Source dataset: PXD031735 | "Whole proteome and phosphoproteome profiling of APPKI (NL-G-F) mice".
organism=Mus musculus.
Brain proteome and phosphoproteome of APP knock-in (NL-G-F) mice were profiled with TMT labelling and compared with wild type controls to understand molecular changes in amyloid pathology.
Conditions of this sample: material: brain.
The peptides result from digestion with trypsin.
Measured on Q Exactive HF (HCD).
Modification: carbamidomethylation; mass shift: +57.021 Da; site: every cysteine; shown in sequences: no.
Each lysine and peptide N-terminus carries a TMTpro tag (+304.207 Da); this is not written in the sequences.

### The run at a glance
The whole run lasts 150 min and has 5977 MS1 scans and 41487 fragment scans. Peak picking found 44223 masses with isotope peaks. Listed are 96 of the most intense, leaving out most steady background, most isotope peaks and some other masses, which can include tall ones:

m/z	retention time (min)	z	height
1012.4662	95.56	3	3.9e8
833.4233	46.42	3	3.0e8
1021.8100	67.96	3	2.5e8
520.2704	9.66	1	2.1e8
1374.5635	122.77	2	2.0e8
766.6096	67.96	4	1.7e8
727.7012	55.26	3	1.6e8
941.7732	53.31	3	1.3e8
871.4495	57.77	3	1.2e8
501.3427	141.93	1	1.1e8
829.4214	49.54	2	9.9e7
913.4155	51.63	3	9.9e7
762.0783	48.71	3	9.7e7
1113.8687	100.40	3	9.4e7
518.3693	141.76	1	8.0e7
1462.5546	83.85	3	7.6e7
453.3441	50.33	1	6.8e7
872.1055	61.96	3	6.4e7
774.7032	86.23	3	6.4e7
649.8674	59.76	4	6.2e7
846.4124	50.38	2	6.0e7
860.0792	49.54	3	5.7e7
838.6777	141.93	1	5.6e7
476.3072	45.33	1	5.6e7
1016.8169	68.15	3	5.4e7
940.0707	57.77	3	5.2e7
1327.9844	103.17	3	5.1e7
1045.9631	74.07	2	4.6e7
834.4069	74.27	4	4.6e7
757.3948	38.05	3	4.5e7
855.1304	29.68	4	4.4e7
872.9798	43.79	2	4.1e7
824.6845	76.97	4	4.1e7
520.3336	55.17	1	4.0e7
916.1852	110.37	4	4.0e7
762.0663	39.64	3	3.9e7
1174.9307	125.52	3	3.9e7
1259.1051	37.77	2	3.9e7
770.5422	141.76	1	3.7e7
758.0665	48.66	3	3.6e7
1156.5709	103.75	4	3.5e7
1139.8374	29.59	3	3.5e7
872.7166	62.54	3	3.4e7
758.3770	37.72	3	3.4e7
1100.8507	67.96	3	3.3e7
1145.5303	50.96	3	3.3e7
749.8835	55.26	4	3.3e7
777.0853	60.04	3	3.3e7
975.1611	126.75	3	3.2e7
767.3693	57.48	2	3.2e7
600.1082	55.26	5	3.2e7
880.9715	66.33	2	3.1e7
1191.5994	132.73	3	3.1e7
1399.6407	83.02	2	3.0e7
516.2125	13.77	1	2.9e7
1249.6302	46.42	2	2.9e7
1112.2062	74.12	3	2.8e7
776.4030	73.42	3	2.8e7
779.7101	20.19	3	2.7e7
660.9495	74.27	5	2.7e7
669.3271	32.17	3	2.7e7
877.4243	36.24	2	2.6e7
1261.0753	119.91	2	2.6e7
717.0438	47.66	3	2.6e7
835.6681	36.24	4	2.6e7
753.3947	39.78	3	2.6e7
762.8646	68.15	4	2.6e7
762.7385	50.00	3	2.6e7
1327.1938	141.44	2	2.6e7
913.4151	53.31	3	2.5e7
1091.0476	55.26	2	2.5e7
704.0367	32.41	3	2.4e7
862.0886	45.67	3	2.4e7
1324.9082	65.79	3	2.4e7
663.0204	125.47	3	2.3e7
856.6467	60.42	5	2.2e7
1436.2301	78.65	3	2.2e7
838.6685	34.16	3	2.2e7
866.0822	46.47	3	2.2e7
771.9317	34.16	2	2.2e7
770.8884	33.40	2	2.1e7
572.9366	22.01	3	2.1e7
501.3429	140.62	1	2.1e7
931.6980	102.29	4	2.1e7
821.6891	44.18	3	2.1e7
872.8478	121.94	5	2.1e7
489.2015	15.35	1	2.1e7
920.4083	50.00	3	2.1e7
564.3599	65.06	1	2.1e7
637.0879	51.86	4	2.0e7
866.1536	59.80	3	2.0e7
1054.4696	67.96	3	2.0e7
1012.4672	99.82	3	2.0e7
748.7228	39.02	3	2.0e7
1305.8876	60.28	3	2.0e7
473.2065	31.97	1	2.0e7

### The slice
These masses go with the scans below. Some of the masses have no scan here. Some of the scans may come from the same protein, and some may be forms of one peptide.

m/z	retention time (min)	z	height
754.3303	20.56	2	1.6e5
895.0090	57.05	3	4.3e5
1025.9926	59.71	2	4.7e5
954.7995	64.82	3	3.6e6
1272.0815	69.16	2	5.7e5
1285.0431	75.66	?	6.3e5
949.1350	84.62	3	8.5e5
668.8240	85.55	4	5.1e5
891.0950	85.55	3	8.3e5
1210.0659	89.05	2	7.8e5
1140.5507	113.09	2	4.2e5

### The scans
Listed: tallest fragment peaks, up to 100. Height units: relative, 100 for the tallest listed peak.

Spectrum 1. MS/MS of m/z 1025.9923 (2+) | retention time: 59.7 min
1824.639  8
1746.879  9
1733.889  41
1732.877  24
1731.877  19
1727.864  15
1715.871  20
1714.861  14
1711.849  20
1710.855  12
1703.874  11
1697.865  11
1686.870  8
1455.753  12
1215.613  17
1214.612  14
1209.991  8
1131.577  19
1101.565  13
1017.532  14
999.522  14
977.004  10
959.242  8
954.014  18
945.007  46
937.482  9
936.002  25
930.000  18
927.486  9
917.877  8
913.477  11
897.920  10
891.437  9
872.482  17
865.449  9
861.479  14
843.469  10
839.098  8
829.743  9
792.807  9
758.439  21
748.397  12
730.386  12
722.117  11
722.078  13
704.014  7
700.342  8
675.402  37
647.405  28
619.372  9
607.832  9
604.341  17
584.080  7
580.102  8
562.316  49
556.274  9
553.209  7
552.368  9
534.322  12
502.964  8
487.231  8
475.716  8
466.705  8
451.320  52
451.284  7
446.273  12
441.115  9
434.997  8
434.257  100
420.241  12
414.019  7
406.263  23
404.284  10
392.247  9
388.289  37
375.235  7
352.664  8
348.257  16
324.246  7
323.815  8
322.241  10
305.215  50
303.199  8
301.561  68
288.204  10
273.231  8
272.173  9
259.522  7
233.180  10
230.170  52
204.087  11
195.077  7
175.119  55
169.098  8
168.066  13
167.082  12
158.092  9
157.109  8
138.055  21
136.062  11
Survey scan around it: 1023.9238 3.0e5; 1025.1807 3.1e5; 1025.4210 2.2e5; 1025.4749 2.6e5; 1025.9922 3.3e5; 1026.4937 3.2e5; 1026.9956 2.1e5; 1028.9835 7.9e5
ID: EQLM[+15.9949]NSS[+79.9663]LGSGTASLR
Reliability: 50%
Not ruled out: EQLM[+15.9949]NS[+79.9663]SLGSGTASLR (confidence 45%); EQLM[+15.9949]NSSLGS[+79.9663]GTASLR (confidence 5%)
These differ only in where the modification sits.
Source protein: Disks large homolog 4 (Dlg4, Q62108)
Peak labels under the best match:
175.12: y1
288.20: y2
375.24: y3
446.27: y4
604.34: y6
748.40: y8
861.48: y9
434.26: b1
562.32: b2
675.40: b3
157.11: y1-H2O
158.09: y1-NH3
730.39: y8-H2O
843.47: y9-H2O
1017.53: y11-H3PO4
1131.58: y12-H3PO4
758.44: b4-CH4SO
872.48: b5-CH4SO
406.26: a1
534.32: a2
647.41: a3
977.00: p-H3PO4(2+)
305.22: whole tag

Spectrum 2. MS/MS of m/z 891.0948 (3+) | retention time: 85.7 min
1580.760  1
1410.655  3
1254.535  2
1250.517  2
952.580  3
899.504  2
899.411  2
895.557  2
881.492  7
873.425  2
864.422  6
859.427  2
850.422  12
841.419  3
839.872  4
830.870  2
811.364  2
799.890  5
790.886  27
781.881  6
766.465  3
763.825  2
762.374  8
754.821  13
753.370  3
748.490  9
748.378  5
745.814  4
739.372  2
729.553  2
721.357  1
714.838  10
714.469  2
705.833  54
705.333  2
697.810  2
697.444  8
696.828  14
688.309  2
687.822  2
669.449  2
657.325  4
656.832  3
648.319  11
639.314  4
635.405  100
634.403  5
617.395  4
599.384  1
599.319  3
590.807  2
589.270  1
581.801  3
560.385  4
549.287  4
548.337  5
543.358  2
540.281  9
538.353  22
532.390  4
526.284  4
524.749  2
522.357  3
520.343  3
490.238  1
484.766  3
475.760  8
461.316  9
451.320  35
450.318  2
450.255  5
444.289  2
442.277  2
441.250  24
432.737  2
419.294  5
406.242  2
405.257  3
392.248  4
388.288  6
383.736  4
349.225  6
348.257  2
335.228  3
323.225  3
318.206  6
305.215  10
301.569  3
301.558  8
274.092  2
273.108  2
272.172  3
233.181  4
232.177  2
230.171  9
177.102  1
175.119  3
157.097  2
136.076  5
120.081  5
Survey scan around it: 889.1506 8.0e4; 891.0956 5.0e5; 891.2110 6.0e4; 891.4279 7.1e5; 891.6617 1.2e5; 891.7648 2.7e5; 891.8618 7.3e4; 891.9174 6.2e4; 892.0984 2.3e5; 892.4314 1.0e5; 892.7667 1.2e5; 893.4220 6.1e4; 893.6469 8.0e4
ID: RVHS[+79.9663]DS[+79.9663]ETDDIGFIPSK
Reliability: 65%
Not ruled out: RVHS[+79.9663]DSET[+79.9663]DDIGFIPSK (confidence 30%)
These differ only in where the modification sits.
Source protein: Disks large homolog 4 (Dlg4, Q62108)
Peak labels under the best match:
451.32: y1
538.35: y2
635.41: y3
318.21: y3(2+)
748.49: y4
895.56: y5
952.58: y6
461.32: b1
560.39: b2
697.44: b3
349.23: b3(2+)
490.24: b5(2+)
520.34: y2-H2O
617.40: y3-H2O
543.36: b2-NH3
766.47: b4-H3PO4
383.74: b4-H3PO4(2+)
881.49: b5-H3PO4
441.25: b5-H3PO4(2+)
524.75: b6-H3PO4(2+)
589.27: b7-H3PO4(2+)
754.82: b10-H3PO4(2+)
811.36: b11-H3PO4(2+)
839.87: b12-H3PO4(2+)
532.39: a2
669.45: a3
120.08: F immonium
305.22: whole tag

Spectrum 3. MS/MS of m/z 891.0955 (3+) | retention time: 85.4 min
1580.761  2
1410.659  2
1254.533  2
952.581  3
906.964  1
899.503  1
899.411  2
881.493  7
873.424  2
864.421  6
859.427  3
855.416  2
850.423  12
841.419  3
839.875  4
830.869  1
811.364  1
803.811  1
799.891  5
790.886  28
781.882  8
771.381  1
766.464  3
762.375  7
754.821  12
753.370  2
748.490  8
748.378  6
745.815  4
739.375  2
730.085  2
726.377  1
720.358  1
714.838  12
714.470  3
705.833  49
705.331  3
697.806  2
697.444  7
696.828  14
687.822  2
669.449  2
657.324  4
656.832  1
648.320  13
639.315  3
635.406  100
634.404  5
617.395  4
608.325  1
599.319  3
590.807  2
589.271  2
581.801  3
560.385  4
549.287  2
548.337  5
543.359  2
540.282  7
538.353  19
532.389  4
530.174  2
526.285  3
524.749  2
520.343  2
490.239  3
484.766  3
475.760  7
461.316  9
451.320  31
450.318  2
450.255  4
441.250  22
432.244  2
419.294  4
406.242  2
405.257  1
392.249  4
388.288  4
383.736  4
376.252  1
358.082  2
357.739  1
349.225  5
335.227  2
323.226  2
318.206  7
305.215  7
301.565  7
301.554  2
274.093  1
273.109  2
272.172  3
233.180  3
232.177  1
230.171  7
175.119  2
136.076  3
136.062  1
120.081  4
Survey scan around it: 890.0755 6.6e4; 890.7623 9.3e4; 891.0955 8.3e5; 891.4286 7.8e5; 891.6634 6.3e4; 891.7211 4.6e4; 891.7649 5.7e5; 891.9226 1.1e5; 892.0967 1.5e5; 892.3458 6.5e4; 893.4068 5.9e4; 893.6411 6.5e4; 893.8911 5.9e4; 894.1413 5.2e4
ID: RVHS[+79.9663]DS[+79.9663]ETDDIGFIPSK
Reliability: 65%
Not ruled out: RVHS[+79.9663]DSET[+79.9663]DDIGFIPSK (confidence 35%)
These differ only in where the modification sits.
Source protein: Disks large homolog 4 (Dlg4, Q62108)
Peak labels under the best match:
451.32: y1
538.35: y2
635.41: y3
318.21: y3(2+)
748.49: y4
952.58: y6
461.32: b1
560.39: b2
697.44: b3
349.23: b3(2+)
490.24: b5(2+)
803.81: b10(2+)
520.34: y2-H2O
617.40: y3-H2O
543.36: b2-NH3
766.46: b4-H3PO4
383.74: b4-H3PO4(2+)
881.49: b5-H3PO4
441.25: b5-H3PO4(2+)
524.75: b6-H3PO4(2+)
589.27: b7-H3PO4(2+)
754.82: b10-H3PO4(2+)
811.36: b11-H3PO4(2+)
839.88: b12-H3PO4(2+)
532.39: a2
669.45: a3
120.08: F immonium
305.22: whole tag

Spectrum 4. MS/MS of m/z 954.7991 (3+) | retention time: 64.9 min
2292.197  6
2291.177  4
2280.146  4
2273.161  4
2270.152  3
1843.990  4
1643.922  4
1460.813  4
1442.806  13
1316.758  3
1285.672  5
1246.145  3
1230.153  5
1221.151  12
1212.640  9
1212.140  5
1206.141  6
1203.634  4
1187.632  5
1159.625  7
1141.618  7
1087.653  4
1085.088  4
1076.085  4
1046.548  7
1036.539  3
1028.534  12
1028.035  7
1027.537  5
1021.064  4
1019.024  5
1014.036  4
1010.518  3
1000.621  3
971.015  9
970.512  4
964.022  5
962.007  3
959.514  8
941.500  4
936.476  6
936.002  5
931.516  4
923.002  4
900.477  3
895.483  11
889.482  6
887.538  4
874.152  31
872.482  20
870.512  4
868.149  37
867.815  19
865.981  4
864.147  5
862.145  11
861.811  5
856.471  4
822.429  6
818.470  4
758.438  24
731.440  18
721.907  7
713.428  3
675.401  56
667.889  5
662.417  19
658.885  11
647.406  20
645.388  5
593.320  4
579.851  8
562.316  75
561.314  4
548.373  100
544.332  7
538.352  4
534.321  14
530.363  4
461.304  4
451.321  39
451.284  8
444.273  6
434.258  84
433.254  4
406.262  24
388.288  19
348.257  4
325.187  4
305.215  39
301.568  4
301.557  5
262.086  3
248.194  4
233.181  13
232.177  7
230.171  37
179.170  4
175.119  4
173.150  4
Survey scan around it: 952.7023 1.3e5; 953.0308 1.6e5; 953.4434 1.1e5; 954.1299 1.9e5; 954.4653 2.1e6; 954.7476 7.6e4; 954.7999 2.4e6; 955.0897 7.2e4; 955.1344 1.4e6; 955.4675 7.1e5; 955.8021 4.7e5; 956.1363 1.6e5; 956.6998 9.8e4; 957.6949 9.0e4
ID: EQLM[+15.9949]NS[+79.9663]SLGSGTASLRS[+79.9663]NPK picked at isotope +1
Reliability: 65%
Not ruled out: EQLM[+15.9949]NSS[+79.9663]LGSGTASLRS[+79.9663]NPK picked at isotope +1 (confidence 30%)
These differ only in where the modification sits.
Source protein: Disks large homolog 4 (Dlg4, Q62108)
Peak labels under the best match:
451.32: y1
548.37: y2
662.42: y3
593.32: y7(2+)
434.26: b1
562.32: b2
675.40: b3
822.43: b4
936.48: b5
530.36: y2-H2O
645.39: y3-NH3
731.44: y4-H3PO4
887.54: y5-H3PO4
444.27: y5-H3PO4(2+)
1000.62: y6-H3PO4
1087.65: y7-H3PO4
544.33: y7-H3PO4(2+)
579.85: y8-H3PO4(2+)
1316.76: y10-H3PO4
658.89: y10-H3PO4(2+)
1460.81: y12-H3PO4
758.44: b4-CH4SO
872.48: b5-CH4SO
406.26: a1
534.32: a2
647.41: a3
262.09: int M[+15.9949]N
305.22: whole tag

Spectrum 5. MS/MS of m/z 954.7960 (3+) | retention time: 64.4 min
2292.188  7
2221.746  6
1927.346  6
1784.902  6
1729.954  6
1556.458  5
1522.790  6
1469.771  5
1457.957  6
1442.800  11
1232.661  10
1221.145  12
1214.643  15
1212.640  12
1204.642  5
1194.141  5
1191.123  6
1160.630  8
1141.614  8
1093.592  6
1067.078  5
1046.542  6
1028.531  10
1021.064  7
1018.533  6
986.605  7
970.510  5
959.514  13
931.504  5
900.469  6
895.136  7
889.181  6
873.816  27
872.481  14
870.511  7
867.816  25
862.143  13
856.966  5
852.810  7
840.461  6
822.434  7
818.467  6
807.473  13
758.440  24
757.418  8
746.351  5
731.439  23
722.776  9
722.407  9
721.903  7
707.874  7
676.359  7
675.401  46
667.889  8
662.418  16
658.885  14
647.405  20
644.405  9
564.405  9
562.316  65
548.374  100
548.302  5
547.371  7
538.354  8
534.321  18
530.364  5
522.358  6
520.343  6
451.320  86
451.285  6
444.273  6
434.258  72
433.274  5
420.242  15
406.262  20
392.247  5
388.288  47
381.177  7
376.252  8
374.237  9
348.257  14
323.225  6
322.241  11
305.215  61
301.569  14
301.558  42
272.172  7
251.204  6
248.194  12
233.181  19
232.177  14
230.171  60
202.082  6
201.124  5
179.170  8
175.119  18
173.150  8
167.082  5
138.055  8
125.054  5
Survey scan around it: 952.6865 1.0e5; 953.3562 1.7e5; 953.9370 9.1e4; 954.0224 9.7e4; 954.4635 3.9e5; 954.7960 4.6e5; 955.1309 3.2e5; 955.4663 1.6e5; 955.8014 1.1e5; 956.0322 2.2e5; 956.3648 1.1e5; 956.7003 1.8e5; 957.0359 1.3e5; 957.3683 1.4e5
ID: EQLM[+15.9949]NS[+79.9663]SLGSGTASLRS[+79.9663]NPK picked at isotope +1
Reliability: 50%
Not ruled out: EQLM[+15.9949]NSS[+79.9663]LGSGTASLRS[+79.9663]NPK picked at isotope +1 (confidence 25%); EQLM[+15.9949]NSSLGS[+79.9663]GTASLRS[+79.9663]NPK picked at isotope +1 (confidence 10%); other (confidence 15%)
These differ only in where the modification sits.
Source protein: Disks large homolog 4 (Dlg4, Q62108)
Peak labels under the best match:
451.32: y1
548.37: y2
662.42: y3
707.87: y10(2+)
434.26: b1
562.32: b2
675.40: b3
822.43: b4
530.36: y2-H2O
644.41: y3-H2O
731.44: y4-H3PO4
444.27: y5-H3PO4(2+)
658.89: y10-H3PO4(2+)
758.44: b4-CH4SO
872.48: b5-CH4SO
406.26: a1
534.32: a2
647.41: a3
202.08: int GSG
305.22: whole tag

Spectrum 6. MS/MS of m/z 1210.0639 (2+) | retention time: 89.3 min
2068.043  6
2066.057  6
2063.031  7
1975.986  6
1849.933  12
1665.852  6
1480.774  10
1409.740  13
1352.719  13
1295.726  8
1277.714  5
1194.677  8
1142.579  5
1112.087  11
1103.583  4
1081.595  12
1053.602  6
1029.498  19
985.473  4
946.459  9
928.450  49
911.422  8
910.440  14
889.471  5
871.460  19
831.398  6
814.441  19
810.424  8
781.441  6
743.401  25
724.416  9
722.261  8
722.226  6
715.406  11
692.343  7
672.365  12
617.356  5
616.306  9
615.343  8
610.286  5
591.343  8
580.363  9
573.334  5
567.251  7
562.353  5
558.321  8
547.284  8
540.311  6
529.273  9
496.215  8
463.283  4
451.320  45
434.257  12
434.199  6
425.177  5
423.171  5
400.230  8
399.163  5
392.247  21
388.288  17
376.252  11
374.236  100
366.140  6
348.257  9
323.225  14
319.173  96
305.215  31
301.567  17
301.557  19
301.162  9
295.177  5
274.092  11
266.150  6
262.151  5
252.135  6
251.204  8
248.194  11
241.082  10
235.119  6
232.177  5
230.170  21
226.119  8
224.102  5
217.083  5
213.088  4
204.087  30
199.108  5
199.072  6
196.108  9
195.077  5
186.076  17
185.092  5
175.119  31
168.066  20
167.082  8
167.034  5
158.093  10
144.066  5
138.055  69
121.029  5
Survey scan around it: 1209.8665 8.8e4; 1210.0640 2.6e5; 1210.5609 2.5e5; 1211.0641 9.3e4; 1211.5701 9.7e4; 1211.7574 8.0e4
ID: S[+79.9663]PSGGAAGPLLTPSQS[+79.9663]LDGSR
Reliability: 60%
Not ruled out: SPS[+79.9663]GGAAGPLLTPSQS[+79.9663]LDGSR (confidence 30%)
These differ only in where the modification sits.
Source protein: BTB/POZ domain-containing protein KCTD12 (Kctd12, Q6WVG3)
Peak labels under the best match:
175.12: y1
262.15: y2
319.17: y3
434.20: y4
547.28: y5
158.09: y1-NH3
301.16: y3-H2O
529.27: y5-H2O
616.31: y6-H3PO4
831.40: y8-H3PO4
928.45: y9-H3PO4
1029.50: y10-H3PO4
1142.58: y11-H3PO4
1352.72: y13-H3PO4
1409.74: y14-H3PO4
1480.77: y15-H3PO4
1665.85: y18-H3PO4
1849.93: y20-H3PO4
558.32: b3-H3PO4
615.34: b4-H3PO4
672.37: b5-H3PO4
743.40: b6-H3PO4
814.44: b7-H3PO4
871.46: b8-H3PO4
1081.60: b10-H3PO4
1194.68: b11-H3PO4
1295.73: b12-H3PO4
226.12: int AGP
305.22: whole tag

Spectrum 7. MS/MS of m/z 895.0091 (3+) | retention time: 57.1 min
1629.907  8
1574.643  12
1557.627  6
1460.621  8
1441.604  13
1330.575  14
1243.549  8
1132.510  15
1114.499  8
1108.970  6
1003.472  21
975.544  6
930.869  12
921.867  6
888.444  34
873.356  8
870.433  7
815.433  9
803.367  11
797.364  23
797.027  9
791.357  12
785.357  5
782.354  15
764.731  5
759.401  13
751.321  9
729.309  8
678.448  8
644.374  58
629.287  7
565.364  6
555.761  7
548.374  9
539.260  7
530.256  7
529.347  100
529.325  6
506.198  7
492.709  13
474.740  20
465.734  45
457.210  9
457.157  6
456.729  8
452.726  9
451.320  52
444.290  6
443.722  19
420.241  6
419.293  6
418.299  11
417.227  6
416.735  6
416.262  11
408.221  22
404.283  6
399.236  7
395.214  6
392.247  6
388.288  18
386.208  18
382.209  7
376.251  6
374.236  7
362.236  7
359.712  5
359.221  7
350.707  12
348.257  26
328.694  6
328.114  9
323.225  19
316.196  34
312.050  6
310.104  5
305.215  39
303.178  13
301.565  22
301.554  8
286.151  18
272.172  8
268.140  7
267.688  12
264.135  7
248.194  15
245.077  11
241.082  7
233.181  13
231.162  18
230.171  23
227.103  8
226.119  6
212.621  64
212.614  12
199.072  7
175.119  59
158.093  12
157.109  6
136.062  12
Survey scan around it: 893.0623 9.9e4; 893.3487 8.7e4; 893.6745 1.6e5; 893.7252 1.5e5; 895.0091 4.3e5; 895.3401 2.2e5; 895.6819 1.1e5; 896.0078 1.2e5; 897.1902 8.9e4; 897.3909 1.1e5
ID: RTS[+79.9663]S[+79.9663]DDES[+79.9663]EEDEDDLLQR
Reliability: 50%
Not ruled out: RT[+79.9663]SS[+79.9663]DDES[+79.9663]EEDEDDLLQR (confidence 10%); other (confidence 40%)
These differ only in where the modification sits.
Source protein: U3 small nucleolar RNA-associated protein 18 homolog (Utp18, Q5SSI6), if the peptide is right
Peak labels under the best match:
175.12: y1
303.18: y2
416.26: y3
529.35: y4
644.37: y5
759.40: y6
888.44: y7
1003.47: y8
1132.51: y9
231.16: b1(2+)
506.20: b5(2+)
157.11: y1-H2O
158.09: y1-NH3
286.15: y2-NH3
399.24: y3-NH3
870.43: y7-H2O
1114.50: y9-H2O
1243.55: y10-H2O
1330.58: y11-H3PO4
1574.64: y13-H3PO4
316.20: b3-H3PO4(2+)
457.21: b5-H3PO4(2+)
305.22: whole tag

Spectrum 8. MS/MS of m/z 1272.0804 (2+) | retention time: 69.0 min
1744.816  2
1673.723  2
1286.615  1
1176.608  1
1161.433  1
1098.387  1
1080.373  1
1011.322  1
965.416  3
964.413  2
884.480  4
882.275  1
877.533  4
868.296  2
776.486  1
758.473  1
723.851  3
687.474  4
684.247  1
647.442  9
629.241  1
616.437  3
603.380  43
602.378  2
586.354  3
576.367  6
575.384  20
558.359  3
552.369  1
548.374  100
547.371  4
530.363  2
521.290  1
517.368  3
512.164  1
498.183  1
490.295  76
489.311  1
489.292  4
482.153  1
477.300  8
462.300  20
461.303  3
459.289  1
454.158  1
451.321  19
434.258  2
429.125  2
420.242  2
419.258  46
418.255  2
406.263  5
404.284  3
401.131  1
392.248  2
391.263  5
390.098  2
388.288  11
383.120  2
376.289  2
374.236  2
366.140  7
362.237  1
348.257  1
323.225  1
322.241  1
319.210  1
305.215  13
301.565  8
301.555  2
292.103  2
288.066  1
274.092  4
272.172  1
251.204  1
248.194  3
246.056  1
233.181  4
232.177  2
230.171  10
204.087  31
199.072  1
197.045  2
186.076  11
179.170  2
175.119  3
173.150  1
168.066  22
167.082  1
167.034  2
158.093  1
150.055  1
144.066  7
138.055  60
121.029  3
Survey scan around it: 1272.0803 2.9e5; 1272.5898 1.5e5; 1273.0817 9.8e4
ID: NAIPS[+79.9663]DSEADS[+79.9663]DTEVPK
Reliability: 75%
Not ruled out: NAIPSDS[+79.9663]EADS[+79.9663]DTEVPK (confidence 15%)
These differ only in where the modification sits.
Source protein: RNA polymerase-associated protein LEO1 (Leo1, Q5XJE5)
Peak labels under the best match:
451.32: y1
548.37: y2
647.44: y3
776.49: y4
877.53: y5
419.26: b1
490.30: b2
603.38: b3
530.36: y2-H2O
758.47: y4-H2O
1176.61: y8-H3PO4
586.35: b3-NH3
884.48: b6-H3PO4
1286.62: b10-H3PO4
391.26: a1
462.30: a2
575.38: a3
305.22: whole tag

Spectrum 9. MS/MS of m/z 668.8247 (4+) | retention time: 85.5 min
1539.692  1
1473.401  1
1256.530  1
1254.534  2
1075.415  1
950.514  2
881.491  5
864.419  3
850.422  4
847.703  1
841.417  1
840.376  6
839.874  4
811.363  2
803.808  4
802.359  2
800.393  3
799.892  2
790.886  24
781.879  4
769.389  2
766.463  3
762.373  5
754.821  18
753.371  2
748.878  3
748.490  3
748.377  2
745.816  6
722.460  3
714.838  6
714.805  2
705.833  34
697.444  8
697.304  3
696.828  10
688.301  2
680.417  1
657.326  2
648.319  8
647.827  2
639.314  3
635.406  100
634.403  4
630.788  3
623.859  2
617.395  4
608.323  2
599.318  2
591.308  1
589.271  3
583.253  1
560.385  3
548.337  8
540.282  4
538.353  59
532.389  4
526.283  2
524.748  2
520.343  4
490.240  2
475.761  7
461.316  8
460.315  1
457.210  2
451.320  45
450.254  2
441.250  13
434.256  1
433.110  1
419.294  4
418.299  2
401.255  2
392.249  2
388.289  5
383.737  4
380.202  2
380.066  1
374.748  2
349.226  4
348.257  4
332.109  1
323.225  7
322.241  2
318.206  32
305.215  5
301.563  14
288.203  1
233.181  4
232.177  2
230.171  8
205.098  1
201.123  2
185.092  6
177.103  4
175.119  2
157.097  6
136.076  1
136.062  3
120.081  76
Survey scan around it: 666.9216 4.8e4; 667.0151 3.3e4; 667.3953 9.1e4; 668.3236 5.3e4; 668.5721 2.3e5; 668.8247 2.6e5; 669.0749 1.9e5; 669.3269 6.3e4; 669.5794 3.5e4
ID: RVHS[+79.9663]DS[+79.9663]ETDDIGFIPSK picked at isotope +1
Reliability: 98%
Source protein: Disks large homolog 4 (Dlg4, Q62108)
Peak labels:
451.32: y1
538.35: y2
635.41: y3
318.21: y3(2+)
748.49: y4
374.75: y4(2+)
461.32: b1
560.39: b2
697.44: b3
349.23: b3(2+)
490.24: b5(2+)
803.81: b10(2+)
520.34: y2-H2O
617.40: y3-H2O
680.42: b3-NH3
766.46: b4-H3PO4
383.74: b4-H3PO4(2+)
881.49: b5-H3PO4
441.25: b5-H3PO4(2+)
524.75: b6-H3PO4(2+)
589.27: b7-H3PO4(2+)
697.30: b9-H3PO4(2+)
754.82: b10-H3PO4(2+)
811.36: b11-H3PO4(2+)
839.87: b12-H3PO4(2+)
532.39: a2
157.10: int PS-CO
177.10: int GF-CO
185.09: int PS
205.10: int GF
332.11: int TDD
120.08: F immonium
305.22: whole tag
840.38: b12-H3PO4(2+) 13C

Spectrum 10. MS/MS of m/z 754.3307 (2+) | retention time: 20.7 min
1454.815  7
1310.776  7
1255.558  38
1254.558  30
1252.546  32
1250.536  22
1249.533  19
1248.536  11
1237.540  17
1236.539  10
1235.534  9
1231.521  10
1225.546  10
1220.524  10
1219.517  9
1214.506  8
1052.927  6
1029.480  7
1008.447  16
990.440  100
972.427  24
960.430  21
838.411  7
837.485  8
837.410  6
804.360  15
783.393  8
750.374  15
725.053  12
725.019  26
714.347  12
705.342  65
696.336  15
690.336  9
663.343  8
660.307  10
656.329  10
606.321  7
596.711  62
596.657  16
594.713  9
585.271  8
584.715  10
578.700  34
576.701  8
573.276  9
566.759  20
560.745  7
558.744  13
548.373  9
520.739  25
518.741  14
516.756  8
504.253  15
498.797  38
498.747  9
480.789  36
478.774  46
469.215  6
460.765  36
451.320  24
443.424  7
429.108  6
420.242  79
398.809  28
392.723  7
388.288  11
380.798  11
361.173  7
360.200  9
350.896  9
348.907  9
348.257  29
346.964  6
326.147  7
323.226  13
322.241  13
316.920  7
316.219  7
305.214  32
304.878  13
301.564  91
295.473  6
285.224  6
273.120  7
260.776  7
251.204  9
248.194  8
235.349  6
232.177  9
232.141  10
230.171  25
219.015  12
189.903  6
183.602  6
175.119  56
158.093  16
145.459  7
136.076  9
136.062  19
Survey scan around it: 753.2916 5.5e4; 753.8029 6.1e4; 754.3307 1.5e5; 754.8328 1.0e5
ID: DWGSSS[+79.9663]GSQGR
Reliability: 90%
Not ruled out: DWGSSSGS[+79.9663]QGR (confidence 5%)
These differ only in where the modification sits.
Source protein: Disks large homolog 4 (Dlg4, Q62108)
Peak labels under the best match:
175.12: y1
232.14: y2
360.20: y3
504.25: y5
420.24: b1
606.32: b2
663.34: b3
750.37: b4
837.41: b5
158.09: y1-NH3
573.28: y6-H3PO4
660.31: y7-H3PO4
804.36: y9-H3PO4
990.44: y10-H3PO4
705.34: p-H3PO4(2+)
273.12: int GSQ
305.21: whole tag

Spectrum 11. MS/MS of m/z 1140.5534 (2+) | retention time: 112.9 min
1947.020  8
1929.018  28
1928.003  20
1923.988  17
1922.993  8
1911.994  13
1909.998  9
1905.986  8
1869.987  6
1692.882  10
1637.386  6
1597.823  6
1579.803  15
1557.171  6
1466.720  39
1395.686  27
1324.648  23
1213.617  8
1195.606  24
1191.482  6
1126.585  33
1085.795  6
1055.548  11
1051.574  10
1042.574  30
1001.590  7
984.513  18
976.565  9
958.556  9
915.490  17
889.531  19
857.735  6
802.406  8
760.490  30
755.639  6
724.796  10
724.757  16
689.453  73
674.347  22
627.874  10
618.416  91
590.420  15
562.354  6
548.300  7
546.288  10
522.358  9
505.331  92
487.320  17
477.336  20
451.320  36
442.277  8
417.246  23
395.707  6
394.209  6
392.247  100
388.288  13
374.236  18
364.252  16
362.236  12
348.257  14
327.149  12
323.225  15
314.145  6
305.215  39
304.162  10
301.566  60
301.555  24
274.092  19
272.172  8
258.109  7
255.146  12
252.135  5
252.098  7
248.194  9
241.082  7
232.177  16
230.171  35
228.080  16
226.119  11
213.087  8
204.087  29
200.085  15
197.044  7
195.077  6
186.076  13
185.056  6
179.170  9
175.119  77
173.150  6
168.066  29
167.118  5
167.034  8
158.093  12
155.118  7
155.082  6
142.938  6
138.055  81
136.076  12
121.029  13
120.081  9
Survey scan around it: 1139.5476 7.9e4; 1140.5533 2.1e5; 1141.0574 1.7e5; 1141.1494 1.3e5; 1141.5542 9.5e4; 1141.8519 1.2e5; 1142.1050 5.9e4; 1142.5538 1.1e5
ID: SLLAAES[+79.9663]AAS[+79.9663]LQGAELER
Reliability: 99%
Source protein: Proton myo-inositol cotransporter (Slc2a13, Q3UHK1)
Peak labels:
175.12: y1
304.16: y2
417.25: y3
546.29: y4
674.35: y6
802.41: y7
915.49: y8
392.25: b1
505.33: b2
618.42: b3
689.45: b4
760.49: b5
889.53: b6
158.09: y1-NH3
984.51: y9-H3PO4
1055.55: y10-H3PO4
1126.59: y11-H3PO4
487.32: b2-H2O
958.56: b7-H3PO4
364.25: a1
477.34: a2
590.42: a3
258.11: int GAE
305.22: whole tag

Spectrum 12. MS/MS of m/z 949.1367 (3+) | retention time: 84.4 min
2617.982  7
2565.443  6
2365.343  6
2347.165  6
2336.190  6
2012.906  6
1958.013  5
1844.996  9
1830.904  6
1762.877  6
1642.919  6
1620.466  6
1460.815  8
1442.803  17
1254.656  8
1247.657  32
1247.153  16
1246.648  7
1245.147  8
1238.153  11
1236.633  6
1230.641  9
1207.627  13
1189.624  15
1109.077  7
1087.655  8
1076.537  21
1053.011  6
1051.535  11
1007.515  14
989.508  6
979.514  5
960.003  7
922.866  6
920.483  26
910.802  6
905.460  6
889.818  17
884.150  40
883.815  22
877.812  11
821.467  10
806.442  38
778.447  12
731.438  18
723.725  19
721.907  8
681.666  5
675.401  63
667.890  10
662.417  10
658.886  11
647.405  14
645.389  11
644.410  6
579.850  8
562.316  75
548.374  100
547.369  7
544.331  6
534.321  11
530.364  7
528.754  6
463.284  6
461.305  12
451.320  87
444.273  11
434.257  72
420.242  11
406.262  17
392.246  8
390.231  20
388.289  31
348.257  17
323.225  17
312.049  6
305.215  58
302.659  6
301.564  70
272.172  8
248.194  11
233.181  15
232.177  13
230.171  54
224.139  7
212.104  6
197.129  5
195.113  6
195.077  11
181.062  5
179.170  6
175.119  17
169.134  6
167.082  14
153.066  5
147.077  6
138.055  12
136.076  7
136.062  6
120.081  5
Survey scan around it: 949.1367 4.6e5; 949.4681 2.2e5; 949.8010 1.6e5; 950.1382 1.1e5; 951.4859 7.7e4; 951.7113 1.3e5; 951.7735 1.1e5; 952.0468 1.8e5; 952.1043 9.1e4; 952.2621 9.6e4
ID: EQLMNSS[+79.9663]LGSGTASLRS[+79.9663]NPK
Reliability: 65%
Not ruled out: EQLMNSSLGS[+79.9663]GTASLRS[+79.9663]NPK (confidence 25%)
These differ only in where the modification sits.
Source protein: Disks large homolog 4 (Dlg4, Q62108)
Peak labels under the best match:
451.32: y1
548.37: y2
662.42: y3
434.26: b1
562.32: b2
675.40: b3
806.44: b4
920.48: b5
1007.52: b6
530.36: y2-H2O
644.41: y3-H2O
645.39: y3-NH3
731.44: y4-H3PO4
444.27: y5-H3PO4(2+)
1087.66: y7-H3PO4
544.33: y7-H3PO4(2+)
579.85: y8-H3PO4(2+)
658.89: y10-H3PO4(2+)
1460.82: y12-H3PO4
989.51: b6-H2O
1076.54: b7-H3PO4
1189.62: b8-H3PO4
1246.65: b9-H3PO4
960.00: b16-H3PO4(2+)
406.26: a1
534.32: a2
647.41: a3
778.45: a4
212.10: int NP
305.22: whole tag

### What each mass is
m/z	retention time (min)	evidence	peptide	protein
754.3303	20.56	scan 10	DWGSSS[+79.9663]GSQGR (site uncertain)	Dlg4
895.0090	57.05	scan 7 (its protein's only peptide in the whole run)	RTS[+79.9663]S[+79.9663]DDES[+79.9663]EEDEDDLLQR (only a guess)	Utp18, if the peptide is right (rests on one peptide)
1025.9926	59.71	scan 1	EQLM[+15.9949]NSS[+79.9663]LGSGTASLR (site uncertain)	Dlg4
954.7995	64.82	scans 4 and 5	EQLM[+15.9949]NS[+79.9663]SLGSGTASLRS[+79.9663]NPK picked at isotope +1 (site uncertain)	Dlg4
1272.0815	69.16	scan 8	NAIPS[+79.9663]DSEADS[+79.9663]DTEVPK (site uncertain)	Leo1
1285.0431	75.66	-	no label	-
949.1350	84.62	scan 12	EQLMNSS[+79.9663]LGSGTASLRS[+79.9663]NPK (site uncertain)	Dlg4
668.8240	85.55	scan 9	RVHS[+79.9663]DS[+79.9663]ETDDIGFIPSK picked at isotope +1	Dlg4
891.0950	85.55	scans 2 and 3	RVHS[+79.9663]DS[+79.9663]ETDDIGFIPSK (site uncertain)	Dlg4
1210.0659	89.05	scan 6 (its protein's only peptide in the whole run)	S[+79.9663]PSGGAAGPLLTPSQS[+79.9663]LDGSR (site uncertain)	Kctd12 (rests on one peptide)
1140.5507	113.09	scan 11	SLLAAES[+79.9663]AAS[+79.9663]LQGAELER	Slc2a13

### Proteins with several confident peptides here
- Scans 1, 2, 3, 4, 5, 9, 10 and 12: 4 peptides of Disks large homolog 4 (Dlg4, Q62108). These scans cover residues 409-428, 475-491 and 506-516 of its 724 residues.